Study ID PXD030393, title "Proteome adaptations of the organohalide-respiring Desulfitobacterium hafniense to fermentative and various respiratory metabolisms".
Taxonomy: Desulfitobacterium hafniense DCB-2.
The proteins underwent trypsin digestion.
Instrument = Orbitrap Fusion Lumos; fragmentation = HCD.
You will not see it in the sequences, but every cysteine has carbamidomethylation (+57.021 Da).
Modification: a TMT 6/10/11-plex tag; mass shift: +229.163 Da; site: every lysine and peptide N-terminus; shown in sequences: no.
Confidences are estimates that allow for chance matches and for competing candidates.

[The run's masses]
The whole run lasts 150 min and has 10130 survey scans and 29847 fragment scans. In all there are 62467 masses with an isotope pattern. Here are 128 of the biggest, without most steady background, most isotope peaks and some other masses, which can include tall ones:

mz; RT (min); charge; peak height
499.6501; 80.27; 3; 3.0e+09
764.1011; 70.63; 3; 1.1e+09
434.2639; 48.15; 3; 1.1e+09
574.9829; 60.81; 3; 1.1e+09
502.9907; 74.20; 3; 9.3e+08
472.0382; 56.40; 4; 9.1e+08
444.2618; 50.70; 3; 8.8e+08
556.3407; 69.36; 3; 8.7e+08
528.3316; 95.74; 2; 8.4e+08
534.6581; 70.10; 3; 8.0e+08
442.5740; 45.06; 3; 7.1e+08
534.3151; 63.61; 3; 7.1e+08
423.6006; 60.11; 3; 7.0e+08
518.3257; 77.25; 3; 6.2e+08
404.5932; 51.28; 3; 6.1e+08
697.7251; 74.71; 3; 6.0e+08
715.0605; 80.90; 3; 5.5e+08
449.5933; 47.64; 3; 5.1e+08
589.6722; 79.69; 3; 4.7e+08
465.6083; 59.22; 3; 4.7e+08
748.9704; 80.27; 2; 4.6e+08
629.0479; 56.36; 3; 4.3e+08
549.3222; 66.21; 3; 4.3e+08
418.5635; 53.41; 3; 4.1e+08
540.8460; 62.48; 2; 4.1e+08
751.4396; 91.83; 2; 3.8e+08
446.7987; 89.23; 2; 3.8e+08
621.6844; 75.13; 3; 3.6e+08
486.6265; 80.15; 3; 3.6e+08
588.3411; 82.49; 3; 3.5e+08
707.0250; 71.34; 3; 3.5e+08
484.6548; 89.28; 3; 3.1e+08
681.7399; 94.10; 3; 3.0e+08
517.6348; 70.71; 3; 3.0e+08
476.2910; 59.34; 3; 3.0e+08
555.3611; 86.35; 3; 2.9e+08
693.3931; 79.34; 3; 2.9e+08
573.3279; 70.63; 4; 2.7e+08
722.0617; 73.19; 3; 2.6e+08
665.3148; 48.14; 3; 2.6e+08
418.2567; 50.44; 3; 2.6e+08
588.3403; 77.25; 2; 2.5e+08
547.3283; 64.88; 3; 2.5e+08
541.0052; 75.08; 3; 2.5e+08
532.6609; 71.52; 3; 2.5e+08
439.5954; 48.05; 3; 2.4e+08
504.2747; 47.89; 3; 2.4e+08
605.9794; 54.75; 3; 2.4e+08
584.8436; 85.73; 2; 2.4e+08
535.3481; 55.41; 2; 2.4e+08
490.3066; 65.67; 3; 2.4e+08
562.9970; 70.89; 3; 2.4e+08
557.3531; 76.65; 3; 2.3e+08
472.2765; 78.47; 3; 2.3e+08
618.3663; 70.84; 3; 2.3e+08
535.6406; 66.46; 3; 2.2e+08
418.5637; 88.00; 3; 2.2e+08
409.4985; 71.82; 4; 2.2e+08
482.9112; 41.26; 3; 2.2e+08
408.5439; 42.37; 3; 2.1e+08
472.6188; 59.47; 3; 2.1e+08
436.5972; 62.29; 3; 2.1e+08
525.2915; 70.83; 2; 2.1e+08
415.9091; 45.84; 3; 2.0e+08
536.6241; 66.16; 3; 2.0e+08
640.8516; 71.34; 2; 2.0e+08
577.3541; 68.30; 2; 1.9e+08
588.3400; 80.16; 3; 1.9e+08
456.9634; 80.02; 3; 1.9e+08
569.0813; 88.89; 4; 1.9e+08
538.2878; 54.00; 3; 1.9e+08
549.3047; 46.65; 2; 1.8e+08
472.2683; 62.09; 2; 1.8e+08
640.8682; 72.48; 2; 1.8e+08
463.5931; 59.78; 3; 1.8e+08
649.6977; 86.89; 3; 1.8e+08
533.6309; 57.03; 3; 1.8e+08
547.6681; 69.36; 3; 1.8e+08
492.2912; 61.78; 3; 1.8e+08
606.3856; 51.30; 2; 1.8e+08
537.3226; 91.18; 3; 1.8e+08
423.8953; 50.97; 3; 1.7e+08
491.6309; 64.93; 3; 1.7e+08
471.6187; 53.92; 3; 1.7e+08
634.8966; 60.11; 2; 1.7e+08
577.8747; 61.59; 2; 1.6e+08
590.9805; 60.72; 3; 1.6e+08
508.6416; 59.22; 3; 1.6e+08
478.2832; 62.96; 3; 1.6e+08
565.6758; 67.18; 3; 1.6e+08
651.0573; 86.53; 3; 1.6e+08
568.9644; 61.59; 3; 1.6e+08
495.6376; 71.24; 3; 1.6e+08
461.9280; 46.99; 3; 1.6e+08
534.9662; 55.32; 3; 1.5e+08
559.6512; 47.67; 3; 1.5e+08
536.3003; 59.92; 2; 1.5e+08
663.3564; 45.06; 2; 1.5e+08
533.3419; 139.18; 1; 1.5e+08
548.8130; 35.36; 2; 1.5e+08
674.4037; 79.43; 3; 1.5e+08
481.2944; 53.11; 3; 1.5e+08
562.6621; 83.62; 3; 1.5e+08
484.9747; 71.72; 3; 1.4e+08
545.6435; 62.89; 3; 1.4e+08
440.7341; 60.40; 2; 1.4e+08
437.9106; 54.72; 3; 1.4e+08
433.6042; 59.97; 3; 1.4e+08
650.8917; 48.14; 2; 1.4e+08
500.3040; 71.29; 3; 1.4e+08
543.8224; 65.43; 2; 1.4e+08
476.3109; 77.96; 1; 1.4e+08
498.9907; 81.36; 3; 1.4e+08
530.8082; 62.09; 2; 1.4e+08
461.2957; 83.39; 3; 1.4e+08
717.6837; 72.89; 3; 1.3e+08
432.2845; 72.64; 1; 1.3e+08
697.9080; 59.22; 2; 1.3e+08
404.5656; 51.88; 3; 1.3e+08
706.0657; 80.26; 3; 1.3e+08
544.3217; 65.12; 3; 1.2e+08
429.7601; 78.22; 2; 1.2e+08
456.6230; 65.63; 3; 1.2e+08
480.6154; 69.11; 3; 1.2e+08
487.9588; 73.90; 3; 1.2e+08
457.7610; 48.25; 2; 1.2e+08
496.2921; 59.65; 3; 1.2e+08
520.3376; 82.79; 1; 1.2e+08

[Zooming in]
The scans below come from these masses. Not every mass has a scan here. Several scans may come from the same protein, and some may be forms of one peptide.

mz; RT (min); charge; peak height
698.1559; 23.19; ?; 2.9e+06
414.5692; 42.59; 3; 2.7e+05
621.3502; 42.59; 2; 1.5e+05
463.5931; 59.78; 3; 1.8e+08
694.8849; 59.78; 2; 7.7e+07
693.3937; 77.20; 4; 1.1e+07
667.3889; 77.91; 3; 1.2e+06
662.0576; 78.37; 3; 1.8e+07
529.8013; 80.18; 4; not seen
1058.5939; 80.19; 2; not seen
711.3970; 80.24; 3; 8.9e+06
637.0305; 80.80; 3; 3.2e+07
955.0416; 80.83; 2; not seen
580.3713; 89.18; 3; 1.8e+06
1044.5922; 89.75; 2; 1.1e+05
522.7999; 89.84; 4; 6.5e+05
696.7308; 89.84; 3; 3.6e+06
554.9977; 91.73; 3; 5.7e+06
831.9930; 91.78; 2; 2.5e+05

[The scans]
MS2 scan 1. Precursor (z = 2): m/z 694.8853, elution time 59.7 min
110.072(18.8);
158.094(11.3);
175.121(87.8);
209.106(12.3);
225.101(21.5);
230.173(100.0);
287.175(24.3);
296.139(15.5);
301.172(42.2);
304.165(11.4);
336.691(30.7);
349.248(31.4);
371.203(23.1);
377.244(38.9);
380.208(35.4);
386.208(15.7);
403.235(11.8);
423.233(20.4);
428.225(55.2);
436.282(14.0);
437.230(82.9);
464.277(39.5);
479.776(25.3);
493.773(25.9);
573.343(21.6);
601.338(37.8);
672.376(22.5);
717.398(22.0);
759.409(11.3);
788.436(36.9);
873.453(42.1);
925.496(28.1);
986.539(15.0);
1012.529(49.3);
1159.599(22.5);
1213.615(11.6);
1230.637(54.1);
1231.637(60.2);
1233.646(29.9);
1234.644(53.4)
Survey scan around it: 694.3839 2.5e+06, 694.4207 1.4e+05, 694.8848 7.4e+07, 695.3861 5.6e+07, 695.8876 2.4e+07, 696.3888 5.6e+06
Top candidate: FSHASNIVER
Probability correct: 0.99
Runners-up: none close
Peaks accounted for:
110.072(18.8) = imm(H);
158.094(11.3) = y1-NH3+;
175.121(87.8) = y1+;
209.106(12.3) = HA internal;
225.101(21.5) = SH internal;
230.173(100.0) = intact tag;
287.175(24.3) = ?;
296.139(15.5) = SHA internal;
301.172(42.2) = ?;
304.165(11.4) = y2+;
336.691(30.7) = ?;
349.248(31.4) = a1+;
371.203(23.1) = b5-H2O++;
377.244(38.9) = b1+;
380.208(35.4) = b5++;
386.208(15.7) = y3-NH3+;
403.235(11.8) = y3+;
423.233(20.4) = ?;
428.225(55.2) = b6-H2O++;
436.282(14.0) = a2+;
437.230(82.9) = b6++;
464.277(39.5) = b2+;
479.776(25.3) = ?;
493.773(25.9) = b7++;
573.343(21.6) = a3+;
601.338(37.8) = b3+;
672.376(22.5) = b4+;
717.398(22.0) = y6+;
759.409(11.3) = b5+;
788.436(36.9) = y7+;
873.453(42.1) = b6+;
925.496(28.1) = y8+;
986.539(15.0) = b7+;
1012.529(49.3) = y9+;
1159.599(22.5) = ?;
1213.615(11.6) = ?;
1230.637(54.1) = ?;
1231.637(60.2) = ?;
1233.646(29.9) = ?;
1234.644(53.4) = ?

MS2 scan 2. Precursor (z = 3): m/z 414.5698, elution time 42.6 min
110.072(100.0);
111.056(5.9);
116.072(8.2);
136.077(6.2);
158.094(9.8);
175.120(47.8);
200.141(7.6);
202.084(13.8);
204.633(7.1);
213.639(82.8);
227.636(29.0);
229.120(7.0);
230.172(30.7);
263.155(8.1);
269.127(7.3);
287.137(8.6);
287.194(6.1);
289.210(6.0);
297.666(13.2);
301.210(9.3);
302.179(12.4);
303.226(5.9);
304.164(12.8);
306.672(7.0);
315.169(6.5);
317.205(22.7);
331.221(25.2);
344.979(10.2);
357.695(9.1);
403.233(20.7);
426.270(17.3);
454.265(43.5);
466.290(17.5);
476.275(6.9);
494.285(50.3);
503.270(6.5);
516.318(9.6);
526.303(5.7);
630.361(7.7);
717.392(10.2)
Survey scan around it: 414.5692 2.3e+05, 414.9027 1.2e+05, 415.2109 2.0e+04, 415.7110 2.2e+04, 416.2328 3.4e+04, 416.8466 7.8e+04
Relative to scan 1, this peptide measures about 147.07 Da lighter. Recurring here: that scan's y1+, y2+, y3+ and y6+. Moved by the same mass, divided by the ion's charge: that scan's b2+ to 317.205 (b1+ here), b3+ to 454.265 (b2+ here), b5++ to 306.672 (b4++ here).
Top candidate: SHASNIVER
Probability correct: 0.99
Runners-up: none close
Peaks accounted for:
110.072(100.0) = imm(H);
111.056(5.9) = ?;
116.072(8.2) = ?;
136.077(6.2) = ?;
158.094(9.8) = y1-NH3+;
175.120(47.8) = y1+;
200.141(7.6) = ?;
202.084(13.8) = SN internal;
204.633(7.1) = ?;
213.639(82.8) = ?;
227.636(29.0) = b2++;
229.120(7.0) = VE internal;
230.172(30.7) = intact tag;
263.155(8.1) = b3++;
269.127(7.3) = ?;
287.137(8.6) = y2-NH3+;
287.194(6.1) = ?;
289.210(6.0) = a1+;
297.666(13.2) = b4-H2O++;
301.210(9.3) = ?;
302.179(12.4) = ?;
303.226(5.9) = ?;
304.164(12.8) = y2+;
306.672(7.0) = b4++;
315.169(6.5) = SNI internal;
317.205(22.7) = b1+;
331.221(25.2) = ?;
344.979(10.2) = ?;
357.695(9.1) = ?;
403.233(20.7) = y3+;
426.270(17.3) = a2+;
454.265(43.5) = b2+;
466.290(17.5) = ?;
476.275(6.9) = ?;
494.285(50.3) = ?;
503.270(6.5) = ?;
516.318(9.6) = y4+;
526.303(5.7) = ?;
630.361(7.7) = y5+;
717.392(10.2) = y6+

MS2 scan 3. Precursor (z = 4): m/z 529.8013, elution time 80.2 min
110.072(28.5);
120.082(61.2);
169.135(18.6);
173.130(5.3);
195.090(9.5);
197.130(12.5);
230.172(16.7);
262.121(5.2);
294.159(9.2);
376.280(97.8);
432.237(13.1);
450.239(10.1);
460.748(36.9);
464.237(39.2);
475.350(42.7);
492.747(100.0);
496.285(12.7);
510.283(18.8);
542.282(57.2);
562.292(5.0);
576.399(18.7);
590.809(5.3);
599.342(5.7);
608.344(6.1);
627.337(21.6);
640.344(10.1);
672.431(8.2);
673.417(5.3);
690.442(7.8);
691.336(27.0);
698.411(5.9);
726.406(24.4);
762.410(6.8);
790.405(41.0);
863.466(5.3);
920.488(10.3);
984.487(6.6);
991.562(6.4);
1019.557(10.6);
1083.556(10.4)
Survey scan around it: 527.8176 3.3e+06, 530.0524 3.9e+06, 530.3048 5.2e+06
Top candidate: M(ox)GQEVHGVPVFNTVK
Probability correct: 0.99
Runners-up: none close
Peaks accounted for:
110.072(28.5) = imm(H);
120.082(61.2) = imm(F);
169.135(18.6) = VP-CO internal;
173.130(5.3) = ?;
195.090(9.5) = HG internal;
197.130(12.5) = VP internal;
230.172(16.7) = intact tag;
262.121(5.2) = FN internal;
294.159(9.2) = VHG internal;
376.280(97.8) = y1+;
432.237(13.1) = ?;
450.239(10.1) = ?;
460.748(36.9) = ?;
464.237(39.2) = b6++;
475.350(42.7) = y2+;
492.747(100.0) = b7++;
496.285(12.7) = ?;
510.283(18.8) = ?;
542.282(57.2) = b8++;
562.292(5.0) = b3+;
576.399(18.7) = y3+;
590.809(5.3) = b9++;
599.342(5.7) = ?;
608.344(6.1) = ?;
627.337(21.6) = b4-CH4SO+;
640.344(10.1) = b10++;
672.431(8.2) = y4-H2O+;
673.417(5.3) = y4-NH3+;
690.442(7.8) = y4+;
691.336(27.0) = b4+;
698.411(5.9) = ?;
726.406(24.4) = b5-CH4SO+;
762.410(6.8) = a5+;
790.405(41.0) = b5+;
863.466(5.3) = b6-CH4SO+;
920.488(10.3) = b7-CH4SO+;
984.487(6.6) = b7+;
991.562(6.4) = ?;
1019.557(10.6) = b8-CH4SO+;
1083.556(10.4) = b8+

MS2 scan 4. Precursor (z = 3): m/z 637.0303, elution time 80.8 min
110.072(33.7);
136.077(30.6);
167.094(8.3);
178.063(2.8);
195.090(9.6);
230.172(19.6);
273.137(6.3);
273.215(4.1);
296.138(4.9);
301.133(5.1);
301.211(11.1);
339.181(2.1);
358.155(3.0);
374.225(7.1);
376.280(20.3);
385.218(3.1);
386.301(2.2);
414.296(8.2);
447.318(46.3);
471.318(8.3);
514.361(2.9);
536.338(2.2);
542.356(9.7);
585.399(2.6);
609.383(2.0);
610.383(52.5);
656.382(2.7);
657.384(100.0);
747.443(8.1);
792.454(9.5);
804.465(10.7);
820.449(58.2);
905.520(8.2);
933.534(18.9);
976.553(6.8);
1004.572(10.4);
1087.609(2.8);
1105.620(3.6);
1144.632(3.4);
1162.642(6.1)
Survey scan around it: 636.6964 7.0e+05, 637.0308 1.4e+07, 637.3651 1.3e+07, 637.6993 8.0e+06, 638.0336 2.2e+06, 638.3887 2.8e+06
Top candidate: ALGADYLATGHYAK
Probability correct: 0.99
Runners-up: none close
Peaks accounted for:
110.072(33.7) = imm(H);
136.077(30.6) = imm(Y);
167.094(8.3) = GH-CO internal;
178.063(2.8) = ?;
195.090(9.6) = GH internal;
230.172(19.6) = intact tag;
273.137(6.3) = HY-CO internal;
273.215(4.1) = a1+;
296.138(4.9) = TGH internal;
301.133(5.1) = HY internal;
301.211(11.1) = b1+;
339.181(2.1) = ?;
358.155(3.0) = GHY internal;
374.225(7.1) = y4++;
376.280(20.3) = y1+;
385.218(3.1) = ?;
386.301(2.2) = a2+;
414.296(8.2) = b2+;
447.318(46.3) = y2+;
471.318(8.3) = b3+;
514.361(2.9) = a4+;
536.338(2.2) = ?;
542.356(9.7) = b4+;
585.399(2.6) = ?;
609.383(2.0) = ?;
610.383(52.5) = y3+;
656.382(2.7) = ?;
657.384(100.0) = b5+;
747.443(8.1) = y4+;
792.454(9.5) = a6+;
804.465(10.7) = y5+;
820.449(58.2) = b6+;
905.520(8.2) = y6+;
933.534(18.9) = b7+;
976.553(6.8) = y7+;
1004.572(10.4) = b8+;
1087.609(2.8) = b9-H2O+;
1105.620(3.6) = b9+;
1144.632(3.4) = b10-H2O+;
1162.642(6.1) = b10+

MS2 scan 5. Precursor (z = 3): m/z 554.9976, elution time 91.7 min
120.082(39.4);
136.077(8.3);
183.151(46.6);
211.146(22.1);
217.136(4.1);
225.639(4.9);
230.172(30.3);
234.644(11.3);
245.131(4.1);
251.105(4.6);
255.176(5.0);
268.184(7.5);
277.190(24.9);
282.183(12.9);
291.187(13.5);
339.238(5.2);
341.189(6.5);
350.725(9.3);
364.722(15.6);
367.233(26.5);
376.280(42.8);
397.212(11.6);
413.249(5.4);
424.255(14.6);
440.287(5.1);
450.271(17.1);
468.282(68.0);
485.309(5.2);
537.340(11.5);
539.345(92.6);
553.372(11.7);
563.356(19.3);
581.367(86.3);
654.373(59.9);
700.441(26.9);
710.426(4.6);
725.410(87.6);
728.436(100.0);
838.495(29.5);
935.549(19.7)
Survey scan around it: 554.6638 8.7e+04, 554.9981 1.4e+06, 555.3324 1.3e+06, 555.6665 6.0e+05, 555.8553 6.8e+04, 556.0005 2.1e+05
Top candidate: HTLFPLADYK
Probability correct: 0.99
Runners-up: none close
Peaks accounted for:
120.082(39.4) = imm(F);
136.077(8.3) = imm(Y);
183.151(46.6) = PL-CO internal;
211.146(22.1) = PL internal;
217.136(4.1) = FP-CO internal;
225.639(4.9) = b2-H2O++;
230.172(30.3) = intact tag;
234.644(11.3) = b2++;
245.131(4.1) = FP internal;
251.105(4.6) = ?;
255.176(5.0) = ?;
268.184(7.5) = ?;
277.190(24.9) = ?;
282.183(12.9) = b3-H2O++;
291.187(13.5) = b3++;
339.238(5.2) = a1+;
341.189(6.5) = ?;
350.725(9.3) = ?;
364.722(15.6) = b4++;
367.233(26.5) = b1+;
376.280(42.8) = y1+;
397.212(11.6) = PLAD internal;
413.249(5.4) = b5++;
424.255(14.6) = ?;
440.287(5.1) = a2+;
450.271(17.1) = b2-H2O+;
468.282(68.0) = b2+;
485.309(5.2) = ?;
537.340(11.5) = ?;
539.345(92.6) = y2+;
553.372(11.7) = a3+;
563.356(19.3) = b3-H2O+;
581.367(86.3) = b3+;
654.373(59.9) = y3+;
700.441(26.9) = a4+;
710.426(4.6) = b4-H2O+;
725.410(87.6) = y4+;
728.436(100.0) = b4+;
838.495(29.5) = y5+;
935.549(19.7) = y6+

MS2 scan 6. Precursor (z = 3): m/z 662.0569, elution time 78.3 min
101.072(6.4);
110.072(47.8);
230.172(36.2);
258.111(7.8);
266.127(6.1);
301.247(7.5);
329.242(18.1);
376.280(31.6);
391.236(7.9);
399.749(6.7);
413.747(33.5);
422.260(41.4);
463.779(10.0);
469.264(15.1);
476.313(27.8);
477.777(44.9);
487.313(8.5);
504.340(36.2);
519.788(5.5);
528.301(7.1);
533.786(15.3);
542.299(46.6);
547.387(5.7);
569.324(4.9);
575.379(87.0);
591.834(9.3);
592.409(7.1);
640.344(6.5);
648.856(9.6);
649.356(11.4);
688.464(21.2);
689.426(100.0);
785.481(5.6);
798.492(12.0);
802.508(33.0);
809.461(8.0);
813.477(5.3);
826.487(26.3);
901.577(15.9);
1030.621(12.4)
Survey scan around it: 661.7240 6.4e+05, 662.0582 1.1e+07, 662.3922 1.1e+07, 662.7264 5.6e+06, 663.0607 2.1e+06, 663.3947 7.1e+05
Top candidate: VFVNHQEVNLAQK
Probability correct: 0.99
Runners-up: none close
Peaks accounted for:
101.072(6.4) = imm(Q);
110.072(47.8) = imm(H);
230.172(36.2) = intact tag;
258.111(7.8) = QE internal;
266.127(6.1) = HQ internal;
301.247(7.5) = a1+;
329.242(18.1) = b1+;
376.280(31.6) = y1+;
391.236(7.9) = ?;
399.749(6.7) = ?;
413.747(33.5) = b5++;
422.260(41.4) = ?;
463.779(10.0) = ?;
469.264(15.1) = b6-NH3++;
476.313(27.8) = b2+;
477.777(44.9) = b6++;
487.313(8.5) = y2-NH3+;
504.340(36.2) = y2+;
519.788(5.5) = ?;
528.301(7.1) = ?;
533.786(15.3) = b7-NH3++;
542.299(46.6) = b7++;
547.387(5.7) = a3+;
569.324(4.9) = ?;
575.379(87.0) = b3+;
591.834(9.3) = b8++;
592.409(7.1) = ?;
640.344(6.5) = b9-NH3++;
648.856(9.6) = b9++;
649.356(11.4) = b9++ isotope;
688.464(21.2) = y4+;
689.426(100.0) = b4+;
785.481(5.6) = y5-NH3+;
798.492(12.0) = a5+;
802.508(33.0) = y5+;
809.461(8.0) = b5-NH3+;
813.477(5.3) = ?;
826.487(26.3) = b5+;
901.577(15.9) = y6+;
1030.621(12.4) = y7+

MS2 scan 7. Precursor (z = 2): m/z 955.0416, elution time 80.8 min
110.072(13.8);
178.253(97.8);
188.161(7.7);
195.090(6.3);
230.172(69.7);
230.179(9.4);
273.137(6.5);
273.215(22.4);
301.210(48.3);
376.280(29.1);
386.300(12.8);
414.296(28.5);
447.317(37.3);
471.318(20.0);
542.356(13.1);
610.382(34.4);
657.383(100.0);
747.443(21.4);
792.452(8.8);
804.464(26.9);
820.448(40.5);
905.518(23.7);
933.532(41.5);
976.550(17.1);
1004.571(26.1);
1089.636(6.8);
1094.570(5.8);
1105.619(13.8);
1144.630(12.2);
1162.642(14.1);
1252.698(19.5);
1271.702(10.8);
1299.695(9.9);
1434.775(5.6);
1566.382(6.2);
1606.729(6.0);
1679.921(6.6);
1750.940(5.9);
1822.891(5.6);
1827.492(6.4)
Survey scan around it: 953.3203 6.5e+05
The same neutral mass as scan 4, at another charge and at about the same time. The peaks in common include that scan's b10+, y1+, y2+, y3+, y4+, y5+, y6+ and y7+.
Top candidate: ALGADYLATGHYAK
Probability correct: 0.99
Runners-up: none close
Peaks accounted for:
110.072(13.8) = imm(H);
178.253(97.8) = ?;
188.161(7.7) = ?;
195.090(6.3) = GH internal;
230.172(69.7) = intact tag;
230.179(9.4) = ?;
273.137(6.5) = ?;
273.215(22.4) = a1+;
301.210(48.3) = b1+;
376.280(29.1) = y1+;
386.300(12.8) = a2+;
414.296(28.5) = b2+;
447.317(37.3) = y2+;
471.318(20.0) = b3+;
542.356(13.1) = b4+;
610.382(34.4) = y3+;
657.383(100.0) = b5+;
747.443(21.4) = y4+;
792.452(8.8) = a6+;
804.464(26.9) = y5+;
820.448(40.5) = b6+;
905.518(23.7) = y6+;
933.532(41.5) = b7+;
976.550(17.1) = y7+;
1004.571(26.1) = b8+;
1089.636(6.8) = y8+;
1094.570(5.8) = ?;
1105.619(13.8) = b9+;
1144.630(12.2) = b10-H2O+;
1162.642(14.1) = b10+;
1252.698(19.5) = y9+;
1271.702(10.8) = a11+;
1299.695(9.9) = b11+;
1434.775(5.6) = ?;
1566.382(6.2) = ?;
1606.729(6.0) = ?;
1679.921(6.6) = ?;
1750.940(5.9) = ?;
1822.891(5.6) = ?;
1827.492(6.4) = ?

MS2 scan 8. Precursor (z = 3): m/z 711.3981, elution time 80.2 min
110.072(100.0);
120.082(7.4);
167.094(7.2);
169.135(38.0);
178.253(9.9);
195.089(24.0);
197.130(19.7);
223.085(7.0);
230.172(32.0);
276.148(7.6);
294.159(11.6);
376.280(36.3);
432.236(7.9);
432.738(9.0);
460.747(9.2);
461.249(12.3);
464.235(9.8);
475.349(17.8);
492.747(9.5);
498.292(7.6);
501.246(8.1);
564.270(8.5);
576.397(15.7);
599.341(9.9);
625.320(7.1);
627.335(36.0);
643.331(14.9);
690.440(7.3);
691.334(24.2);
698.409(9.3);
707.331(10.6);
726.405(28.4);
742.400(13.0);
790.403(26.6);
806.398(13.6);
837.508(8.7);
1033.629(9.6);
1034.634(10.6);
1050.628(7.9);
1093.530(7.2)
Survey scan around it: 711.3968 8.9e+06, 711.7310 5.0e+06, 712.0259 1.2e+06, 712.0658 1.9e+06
Compared with scan 3, this peptide measures about 16.00 Da heavier. Shared peaks include scan 3's y1+, y2+, y3+ and y4+. Shifted by that mass: scan 3's b4+ to 707.331, b5+ to 806.398.
Top candidate: M(diox)GQEVHGVPVFNTVK
Probability correct: 0.85
Runners-up: none close
Peaks accounted for:
110.072(100.0) = imm(H);
120.082(7.4) = imm(F);
167.094(7.2) = ?;
169.135(38.0) = ?;
178.253(9.9) = ?;
195.089(24.0) = ?;
197.130(19.7) = ?;
223.085(7.0) = ?;
230.172(32.0) = intact tag;
276.148(7.6) = ?;
294.159(11.6) = VHG internal;
376.280(36.3) = y1+;
432.236(7.9) = ?;
432.738(9.0) = ?;
460.747(9.2) = ?;
461.249(12.3) = ?;
464.235(9.8) = ?;
475.349(17.8) = y2+;
492.747(9.5) = ?;
498.292(7.6) = ?;
501.246(8.1) = ?;
564.270(8.5) = ?;
576.397(15.7) = y3+;
599.341(9.9) = ?;
625.320(7.1) = ?;
627.335(36.0) = ?;
643.331(14.9) = ?;
690.440(7.3) = y4+;
691.334(24.2) = ?;
698.409(9.3) = ?;
707.331(10.6) = b4+;
726.405(28.4) = ?;
742.400(13.0) = ?;
790.403(26.6) = ?;
806.398(13.6) = b5+;
837.508(8.7) = y5+;
1033.629(9.6) = y7+;
1034.634(10.6) = y7+ isotope;
1050.628(7.9) = ?;
1093.530(7.2) = ?

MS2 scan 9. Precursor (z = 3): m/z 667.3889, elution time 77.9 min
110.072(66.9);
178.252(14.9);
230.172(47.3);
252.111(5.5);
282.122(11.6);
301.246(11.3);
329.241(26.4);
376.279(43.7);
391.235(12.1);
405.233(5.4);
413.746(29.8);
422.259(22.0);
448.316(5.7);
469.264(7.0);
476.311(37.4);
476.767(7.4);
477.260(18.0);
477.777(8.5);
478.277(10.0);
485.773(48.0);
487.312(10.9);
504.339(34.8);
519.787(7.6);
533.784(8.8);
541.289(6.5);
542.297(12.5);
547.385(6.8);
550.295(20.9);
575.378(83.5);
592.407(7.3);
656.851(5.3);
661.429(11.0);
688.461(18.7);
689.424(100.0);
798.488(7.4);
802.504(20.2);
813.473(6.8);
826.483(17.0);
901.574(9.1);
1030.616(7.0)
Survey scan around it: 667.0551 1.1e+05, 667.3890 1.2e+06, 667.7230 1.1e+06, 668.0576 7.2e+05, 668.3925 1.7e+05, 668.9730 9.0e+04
Top candidate: not identified

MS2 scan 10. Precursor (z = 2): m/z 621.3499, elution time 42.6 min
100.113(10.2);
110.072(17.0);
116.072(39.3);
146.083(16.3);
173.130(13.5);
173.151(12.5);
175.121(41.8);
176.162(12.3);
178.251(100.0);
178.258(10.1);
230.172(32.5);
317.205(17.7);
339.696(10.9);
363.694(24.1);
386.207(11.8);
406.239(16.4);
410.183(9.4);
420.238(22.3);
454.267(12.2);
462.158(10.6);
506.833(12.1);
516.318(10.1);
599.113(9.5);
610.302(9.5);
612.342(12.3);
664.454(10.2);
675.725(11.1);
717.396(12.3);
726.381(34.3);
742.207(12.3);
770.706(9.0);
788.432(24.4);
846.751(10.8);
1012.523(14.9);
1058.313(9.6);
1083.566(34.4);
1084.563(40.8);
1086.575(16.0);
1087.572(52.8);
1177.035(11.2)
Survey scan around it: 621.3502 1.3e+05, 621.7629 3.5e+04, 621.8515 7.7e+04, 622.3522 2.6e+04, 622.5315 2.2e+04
The same neutral mass as scan 2, in a different charge state and at about the same time. The peaks in common include scan 2's b1+, b2+, y1+, y4+ and y6+.
Top candidate: SHASNIVER
Probability correct: 0.99
Runners-up: none close
Peaks accounted for:
100.113(10.2) = ?;
110.072(17.0) = imm(H);
116.072(39.3) = ?;
146.083(16.3) = ?;
173.130(13.5) = ?;
173.151(12.5) = ?;
175.121(41.8) = y1+;
176.162(12.3) = ?;
178.251(100.0) = ?;
178.258(10.1) = ?;
230.172(32.5) = intact tag;
317.205(17.7) = b1+;
339.696(10.9) = ?;
363.694(24.1) = b5++;
386.207(11.8) = y3-NH3+;
406.239(16.4) = ?;
410.183(9.4) = HASN internal;
420.238(22.3) = b6++;
454.267(12.2) = b2+;
462.158(10.6) = ?;
506.833(12.1) = ?;
516.318(10.1) = y4+;
599.113(9.5) = ?;
610.302(9.5) = ?;
612.342(12.3) = b4+;
664.454(10.2) = ?;
675.725(11.1) = ?;
717.396(12.3) = y6+;
726.381(34.3) = b5+;
742.207(12.3) = ?;
770.706(9.0) = ?;
788.432(24.4) = y7+;
846.751(10.8) = ?;
1012.523(14.9) = ?;
1058.313(9.6) = ?;
1083.566(34.4) = ?;
1084.563(40.8) = ?;
1086.575(16.0) = ?;
1087.572(52.8) = ?;
1177.035(11.2) = ?

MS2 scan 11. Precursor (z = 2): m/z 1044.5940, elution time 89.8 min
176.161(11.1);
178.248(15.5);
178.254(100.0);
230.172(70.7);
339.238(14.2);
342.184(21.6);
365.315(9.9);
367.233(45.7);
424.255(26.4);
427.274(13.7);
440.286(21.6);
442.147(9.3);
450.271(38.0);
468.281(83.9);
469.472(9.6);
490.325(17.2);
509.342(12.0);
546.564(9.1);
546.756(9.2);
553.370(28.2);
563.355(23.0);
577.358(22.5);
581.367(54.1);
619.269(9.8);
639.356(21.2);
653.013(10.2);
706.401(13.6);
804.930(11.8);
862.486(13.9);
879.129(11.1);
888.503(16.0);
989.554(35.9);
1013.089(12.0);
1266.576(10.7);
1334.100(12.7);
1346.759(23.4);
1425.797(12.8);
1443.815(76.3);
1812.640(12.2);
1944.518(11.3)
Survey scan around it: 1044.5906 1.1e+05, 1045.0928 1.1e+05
Top candidate: HTIPPFITM(ox)VESGGK
Probability correct: 0.90
Runners-up: none close
Peaks accounted for:
176.161(11.1) = ?;
178.248(15.5) = ?;
178.254(100.0) = ?;
230.172(70.7) = intact tag;
339.238(14.2) = a1+;
342.184(21.6) = PPF internal;
365.315(9.9) = ?;
367.233(45.7) = b1+;
424.255(26.4) = ?;
427.274(13.7) = ?;
440.286(21.6) = a2+;
442.147(9.3) = ?;
450.271(38.0) = b2-H2O+;
468.281(83.9) = b2+;
469.472(9.6) = ?;
490.325(17.2) = y3+;
509.342(12.0) = ?;
546.564(9.1) = ?;
546.756(9.2) = ?;
553.370(28.2) = a3+;
563.355(23.0) = b3-H2O+;
577.358(22.5) = y4+;
581.367(54.1) = b3+;
619.269(9.8) = ?;
639.356(21.2) = ?;
653.013(10.2) = ?;
706.401(13.6) = y5+;
804.930(11.8) = ?;
862.486(13.9) = ?;
879.129(11.1) = ?;
888.503(16.0) = y7-CH4SO+;
989.554(35.9) = y8-CH4SO+;
1013.089(12.0) = ?;
1266.576(10.7) = ?;
1334.100(12.7) = ?;
1346.759(23.4) = y11-CH4SO+;
1425.797(12.8) = ?;
1443.815(76.3) = y12-CH4SO+;
1812.640(12.2) = ?;
1944.518(11.3) = ?

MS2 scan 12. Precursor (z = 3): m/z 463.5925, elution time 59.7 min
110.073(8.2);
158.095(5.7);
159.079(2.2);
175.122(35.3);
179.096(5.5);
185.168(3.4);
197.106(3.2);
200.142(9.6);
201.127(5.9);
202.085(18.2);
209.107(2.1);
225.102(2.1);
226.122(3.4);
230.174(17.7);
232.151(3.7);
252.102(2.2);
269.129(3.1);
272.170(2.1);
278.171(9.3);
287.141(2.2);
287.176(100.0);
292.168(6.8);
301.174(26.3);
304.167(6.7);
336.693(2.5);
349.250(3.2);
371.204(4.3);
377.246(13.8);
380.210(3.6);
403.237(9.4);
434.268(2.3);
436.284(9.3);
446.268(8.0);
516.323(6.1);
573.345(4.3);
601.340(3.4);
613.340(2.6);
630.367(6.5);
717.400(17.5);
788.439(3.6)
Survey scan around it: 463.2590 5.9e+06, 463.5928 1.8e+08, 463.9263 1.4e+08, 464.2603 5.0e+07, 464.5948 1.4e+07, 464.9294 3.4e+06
The same neutral mass as scan 1, at another charge and at about the same time. Shared peaks include that scan's b1+, b3+, b5++, y1+, y2+, y3+, y6+ and y7+.
Top candidate: FSHASNIVER
Probability correct: 0.99
Runners-up: none close
Peaks accounted for:
110.073(8.2) = imm(H);
158.095(5.7) = y1-NH3+;
159.079(2.2) = AS internal;
175.122(35.3) = y1+;
179.096(5.5) = ?;
185.168(3.4) = ?;
197.106(3.2) = SH-CO internal;
200.142(9.6) = ?;
201.127(5.9) = ?;
202.085(18.2) = SN internal;
209.107(2.1) = HA internal;
225.102(2.1) = SH internal;
226.122(3.4) = ?;
230.174(17.7) = intact tag;
232.151(3.7) = ?;
252.102(2.2) = ?;
269.129(3.1) = ?;
272.170(2.1) = ?;
278.171(9.3) = ?;
287.141(2.2) = y2-NH3+;
287.176(100.0) = ?;
292.168(6.8) = b3-H2O++;
301.174(26.3) = b3++;
304.167(6.7) = y2+;
336.693(2.5) = b4++;
349.250(3.2) = a1+;
371.204(4.3) = b5-H2O++;
377.246(13.8) = b1+;
380.210(3.6) = b5++;
403.237(9.4) = y3+;
434.268(2.3) = ?;
436.284(9.3) = a2+;
446.268(8.0) = b2-H2O+;
516.323(6.1) = y4+;
573.345(4.3) = a3+;
601.340(3.4) = b3+;
613.340(2.6) = y5-NH3+;
630.367(6.5) = y5+;
717.400(17.5) = y6+;
788.439(3.6) = y7+

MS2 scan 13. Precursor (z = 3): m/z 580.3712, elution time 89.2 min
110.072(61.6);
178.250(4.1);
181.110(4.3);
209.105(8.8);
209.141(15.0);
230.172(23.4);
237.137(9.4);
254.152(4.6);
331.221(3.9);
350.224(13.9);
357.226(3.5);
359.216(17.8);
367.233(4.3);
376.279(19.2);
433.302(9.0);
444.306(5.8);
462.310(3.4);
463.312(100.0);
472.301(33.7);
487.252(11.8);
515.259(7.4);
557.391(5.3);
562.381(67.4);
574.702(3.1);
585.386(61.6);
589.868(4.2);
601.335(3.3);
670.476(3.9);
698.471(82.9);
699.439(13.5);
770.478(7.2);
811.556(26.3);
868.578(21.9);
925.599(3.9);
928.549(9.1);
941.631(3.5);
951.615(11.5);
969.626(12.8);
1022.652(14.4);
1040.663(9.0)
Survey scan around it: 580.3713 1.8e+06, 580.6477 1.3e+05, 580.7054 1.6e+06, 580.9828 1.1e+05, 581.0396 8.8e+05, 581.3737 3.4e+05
Top candidate: EIILIGTAHVSK
Probability correct: 0.99
Runners-up: none close
Peaks accounted for:
110.072(61.6) = imm(H);
178.250(4.1) = ?;
181.110(4.3) = AH-CO internal;
209.105(8.8) = AH internal;
209.141(15.0) = HV-CO internal;
230.172(23.4) = intact tag;
237.137(9.4) = HV internal;
254.152(4.6) = ?;
331.221(3.9) = a1+;
350.224(13.9) = y4++;
357.226(3.5) = ?;
359.216(17.8) = b1+;
367.233(4.3) = ?;
376.279(19.2) = y1+;
433.302(9.0) = ?;
444.306(5.8) = a2+;
462.310(3.4) = ?;
463.312(100.0) = y2+;
472.301(33.7) = b2+;
487.252(11.8) = ?;
515.259(7.4) = ?;
557.391(5.3) = a3+;
562.381(67.4) = y3+;
574.702(3.1) = ?;
585.386(61.6) = b3+;
589.868(4.2) = ?;
601.335(3.3) = ?;
670.476(3.9) = a4+;
698.471(82.9) = b4+;
699.439(13.5) = y4+;
770.478(7.2) = y5+;
811.556(26.3) = b5+;
868.578(21.9) = b6+;
925.599(3.9) = ?;
928.549(9.1) = y7+;
941.631(3.5) = a7+;
951.615(11.5) = b7-H2O+;
969.626(12.8) = b7+;
1022.652(14.4) = b8-H2O+;
1040.663(9.0) = b8+

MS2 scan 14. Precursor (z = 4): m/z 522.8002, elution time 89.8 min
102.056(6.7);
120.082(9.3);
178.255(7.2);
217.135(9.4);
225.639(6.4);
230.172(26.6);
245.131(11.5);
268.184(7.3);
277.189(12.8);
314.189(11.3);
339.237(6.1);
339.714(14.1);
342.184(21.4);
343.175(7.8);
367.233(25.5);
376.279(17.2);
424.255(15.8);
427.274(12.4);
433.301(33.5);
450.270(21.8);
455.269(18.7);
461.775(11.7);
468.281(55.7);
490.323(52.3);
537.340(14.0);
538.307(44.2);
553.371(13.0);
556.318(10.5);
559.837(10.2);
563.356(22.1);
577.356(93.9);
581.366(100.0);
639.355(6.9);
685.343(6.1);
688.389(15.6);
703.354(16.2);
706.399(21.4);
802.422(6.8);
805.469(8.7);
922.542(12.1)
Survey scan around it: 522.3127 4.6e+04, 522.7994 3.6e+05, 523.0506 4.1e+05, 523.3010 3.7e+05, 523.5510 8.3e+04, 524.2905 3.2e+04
Same neutral mass as scan 11, in a different charge state and at about the same time. Shared peaks include scan 11's b1+, b2+, b3+, y3+, y4+ and y5+.
Top candidate: HTIPPFITM(ox)VESGGK
Probability correct: 0.99
Runners-up: none close
Peaks accounted for:
102.056(6.7) = imm(E);
120.082(9.3) = imm(F);
178.255(7.2) = ?;
217.135(9.4) = PF-CO internal;
225.639(6.4) = b2-H2O++;
230.172(26.6) = intact tag;
245.131(11.5) = PF internal;
268.184(7.3) = ?;
277.189(12.8) = ?;
314.189(11.3) = ?;
339.237(6.1) = a1+;
339.714(14.1) = b4++;
342.184(21.4) = PPF internal;
343.175(7.8) = ?;
367.233(25.5) = b1+;
376.279(17.2) = y1+;
424.255(15.8) = ?;
427.274(12.4) = ?;
433.301(33.5) = y2+;
450.270(21.8) = b2-H2O+;
455.269(18.7) = IPPF internal;
461.775(11.7) = b6++;
468.281(55.7) = b2+;
490.323(52.3) = y3+;
537.340(14.0) = ?;
538.307(44.2) = ?;
553.371(13.0) = a3+;
556.318(10.5) = PPFIT internal;
559.837(10.2) = b8-H2O++;
563.356(22.1) = b3-H2O+;
577.356(93.9) = y4+;
581.366(100.0) = b3+;
639.355(6.9) = ?;
685.343(6.1) = ?;
688.389(15.6) = y5-H2O+;
703.354(16.2) = PPFITM(ox) internal;
706.399(21.4) = y5+;
802.422(6.8) = ?;
805.469(8.7) = y6+;
922.542(12.1) = b6+

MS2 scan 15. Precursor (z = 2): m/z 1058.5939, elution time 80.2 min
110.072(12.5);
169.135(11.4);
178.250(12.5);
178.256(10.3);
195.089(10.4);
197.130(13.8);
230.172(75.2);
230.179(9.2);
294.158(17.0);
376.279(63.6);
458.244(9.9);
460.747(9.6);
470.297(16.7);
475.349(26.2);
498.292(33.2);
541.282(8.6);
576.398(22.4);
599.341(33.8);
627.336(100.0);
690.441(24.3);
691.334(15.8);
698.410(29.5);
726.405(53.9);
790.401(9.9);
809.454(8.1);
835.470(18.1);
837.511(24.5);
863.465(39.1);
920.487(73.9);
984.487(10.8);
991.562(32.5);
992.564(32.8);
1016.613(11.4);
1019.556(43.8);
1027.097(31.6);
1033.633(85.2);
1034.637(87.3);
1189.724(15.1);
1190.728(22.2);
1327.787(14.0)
The same neutral mass as scan 3, at another charge and at about the same time. Recurring here: scan 3's b4+, b5+, b7+, y1+, y2+, y3+ and y4+.
Top candidate: M(ox)GQEVHGVPVFNTVK
Probability correct: 0.99
Runners-up: none close
Peaks accounted for:
110.072(12.5) = imm(H);
169.135(11.4) = ?;
178.250(12.5) = ?;
178.256(10.3) = ?;
195.089(10.4) = ?;
197.130(13.8) = ?;
230.172(75.2) = intact tag;
230.179(9.2) = ?;
294.158(17.0) = VHG internal;
376.279(63.6) = y1+;
458.244(9.9) = PVFN internal;
460.747(9.6) = ?;
470.297(16.7) = ?;
475.349(26.2) = y2+;
498.292(33.2) = b3-CH4SO+;
541.282(8.6) = ?;
576.398(22.4) = y3+;
599.341(33.8) = ?;
627.336(100.0) = b4-CH4SO+;
690.441(24.3) = y4+;
691.334(15.8) = b4+;
698.410(29.5) = ?;
726.405(53.9) = b5-CH4SO+;
790.401(9.9) = b5+;
809.454(8.1) = ?;
835.470(18.1) = ?;
837.511(24.5) = y5+;
863.465(39.1) = b6-CH4SO+;
920.487(73.9) = b7-CH4SO+;
984.487(10.8) = b7+;
991.562(32.5) = ?;
992.564(32.8) = ?;
1016.613(11.4) = y7-NH3+;
1019.556(43.8) = b8-CH4SO+;
1027.097(31.6) = ?;
1033.633(85.2) = y7+;
1034.637(87.3) = y7+ isotope;
1189.724(15.1) = y9+;
1190.728(22.2) = y9+ isotope;
1327.787(14.0) = ?

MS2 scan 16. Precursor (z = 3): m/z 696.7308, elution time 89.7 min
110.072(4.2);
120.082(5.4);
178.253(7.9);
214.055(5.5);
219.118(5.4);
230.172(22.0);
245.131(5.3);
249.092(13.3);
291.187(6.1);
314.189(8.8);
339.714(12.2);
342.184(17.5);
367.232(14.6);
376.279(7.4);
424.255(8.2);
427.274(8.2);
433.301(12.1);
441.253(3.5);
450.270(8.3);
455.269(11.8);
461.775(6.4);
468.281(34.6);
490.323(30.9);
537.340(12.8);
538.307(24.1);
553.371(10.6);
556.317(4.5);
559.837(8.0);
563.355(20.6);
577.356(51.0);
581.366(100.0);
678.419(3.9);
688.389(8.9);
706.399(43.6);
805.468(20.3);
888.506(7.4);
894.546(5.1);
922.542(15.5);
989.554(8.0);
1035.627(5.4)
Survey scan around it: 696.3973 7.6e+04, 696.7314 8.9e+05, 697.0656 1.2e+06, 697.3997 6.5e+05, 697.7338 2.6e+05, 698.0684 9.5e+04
The same neutral mass as scan 14, in a different charge state and at about the same time. Shared peaks include that scan's b6+, b6++, y1+, y2+, y3+, y4+, y5+ and y6+.
Top candidate: HTIPPFITM(ox)VESGGK
Probability correct: 0.99
Runners-up: none close
Peaks accounted for:
110.072(4.2) = imm(H);
120.082(5.4) = imm(F);
178.253(7.9) = ?;
214.055(5.5) = ?;
219.118(5.4) = ?;
230.172(22.0) = intact tag;
245.131(5.3) = PF internal;
249.092(13.3) = TM(ox) internal;
291.187(6.1) = b3++;
314.189(8.8) = ?;
339.714(12.2) = b4++;
342.184(17.5) = PPF internal;
367.232(14.6) = b1+;
376.279(7.4) = y1+;
424.255(8.2) = ?;
427.274(8.2) = ?;
433.301(12.1) = y2+;
441.253(3.5) = ?;
450.270(8.3) = b2-H2O+;
455.269(11.8) = IPPF internal;
461.775(6.4) = b6++;
468.281(34.6) = b2+;
490.323(30.9) = y3+;
537.340(12.8) = ?;
538.307(24.1) = ?;
553.371(10.6) = a3+;
556.317(4.5) = PPFIT internal;
559.837(8.0) = b8-H2O++;
563.355(20.6) = b3-H2O+;
577.356(51.0) = y4+;
581.366(100.0) = b3+;
678.419(3.9) = b4+;
688.389(8.9) = y5-H2O+;
706.399(43.6) = y5+;
805.468(20.3) = y6+;
888.506(7.4) = y7-CH4SO+;
894.546(5.1) = a6+;
922.542(15.5) = b6+;
989.554(8.0) = y8-CH4SO+;
1035.627(5.4) = b7+

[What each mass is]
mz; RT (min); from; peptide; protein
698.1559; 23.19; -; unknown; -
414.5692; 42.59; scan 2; SHASNIVER; CoA-binding domain protein (B8G049)
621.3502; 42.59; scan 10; SHASNIVER; CoA-binding domain protein (B8G049)
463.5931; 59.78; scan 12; FSHASNIVER; CoA-binding domain protein (B8G049)
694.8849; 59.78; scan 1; FSHASNIVER; CoA-binding domain protein (B8G049)
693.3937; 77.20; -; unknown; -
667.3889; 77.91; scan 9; unknown; -
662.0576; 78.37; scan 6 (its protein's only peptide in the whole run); VFVNHQEVNLAQK; Stage 0 sporulation protein A homolog (B8FYL8) (rests on one peptide)
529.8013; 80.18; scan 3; M(ox)GQEVHGVPVFNTVK; CoA-binding domain protein (B8G049)
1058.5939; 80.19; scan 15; M(ox)GQEVHGVPVFNTVK; CoA-binding domain protein (B8G049)
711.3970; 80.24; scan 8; M(diox)GQEVHGVPVFNTVK; CoA-binding domain protein (B8G049)
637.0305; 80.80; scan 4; ALGADYLATGHYAK; mnmA
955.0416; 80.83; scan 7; ALGADYLATGHYAK; mnmA
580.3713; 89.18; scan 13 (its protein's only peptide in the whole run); EIILIGTAHVSK; TraB family protein (B8FW80) (rests on one peptide)
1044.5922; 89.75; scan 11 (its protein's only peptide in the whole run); HTIPPFITM(ox)VESGGK; PEGA domain-containing protein (B8FUM9) (rests on one peptide)
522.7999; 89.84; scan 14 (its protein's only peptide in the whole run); HTIPPFITM(ox)VESGGK; PEGA domain-containing protein (B8FUM9) (rests on one peptide)
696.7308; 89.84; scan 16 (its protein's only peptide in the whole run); HTIPPFITM(ox)VESGGK; PEGA domain-containing protein (B8FUM9) (rests on one peptide)
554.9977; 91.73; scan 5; HTLFPLADYK; mnmA
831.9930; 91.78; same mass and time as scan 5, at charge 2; HTLFPLADYK; mnmA

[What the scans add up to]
- Scans 1, 2, 3, 8, 10, 12 and 15: 3 peptides of CoA-binding domain protein (Dhaf_3087, B8G049). These scans cover residues 44-58 and 253-262 of its 298 residues.
- Scans 4, 5 and 7: 2 peptides of tRNA-specific 2-thiouridylase MnmA (mnmA, Q24US9). These scans cover residues 120-133 and 169-178 of its 370 residues.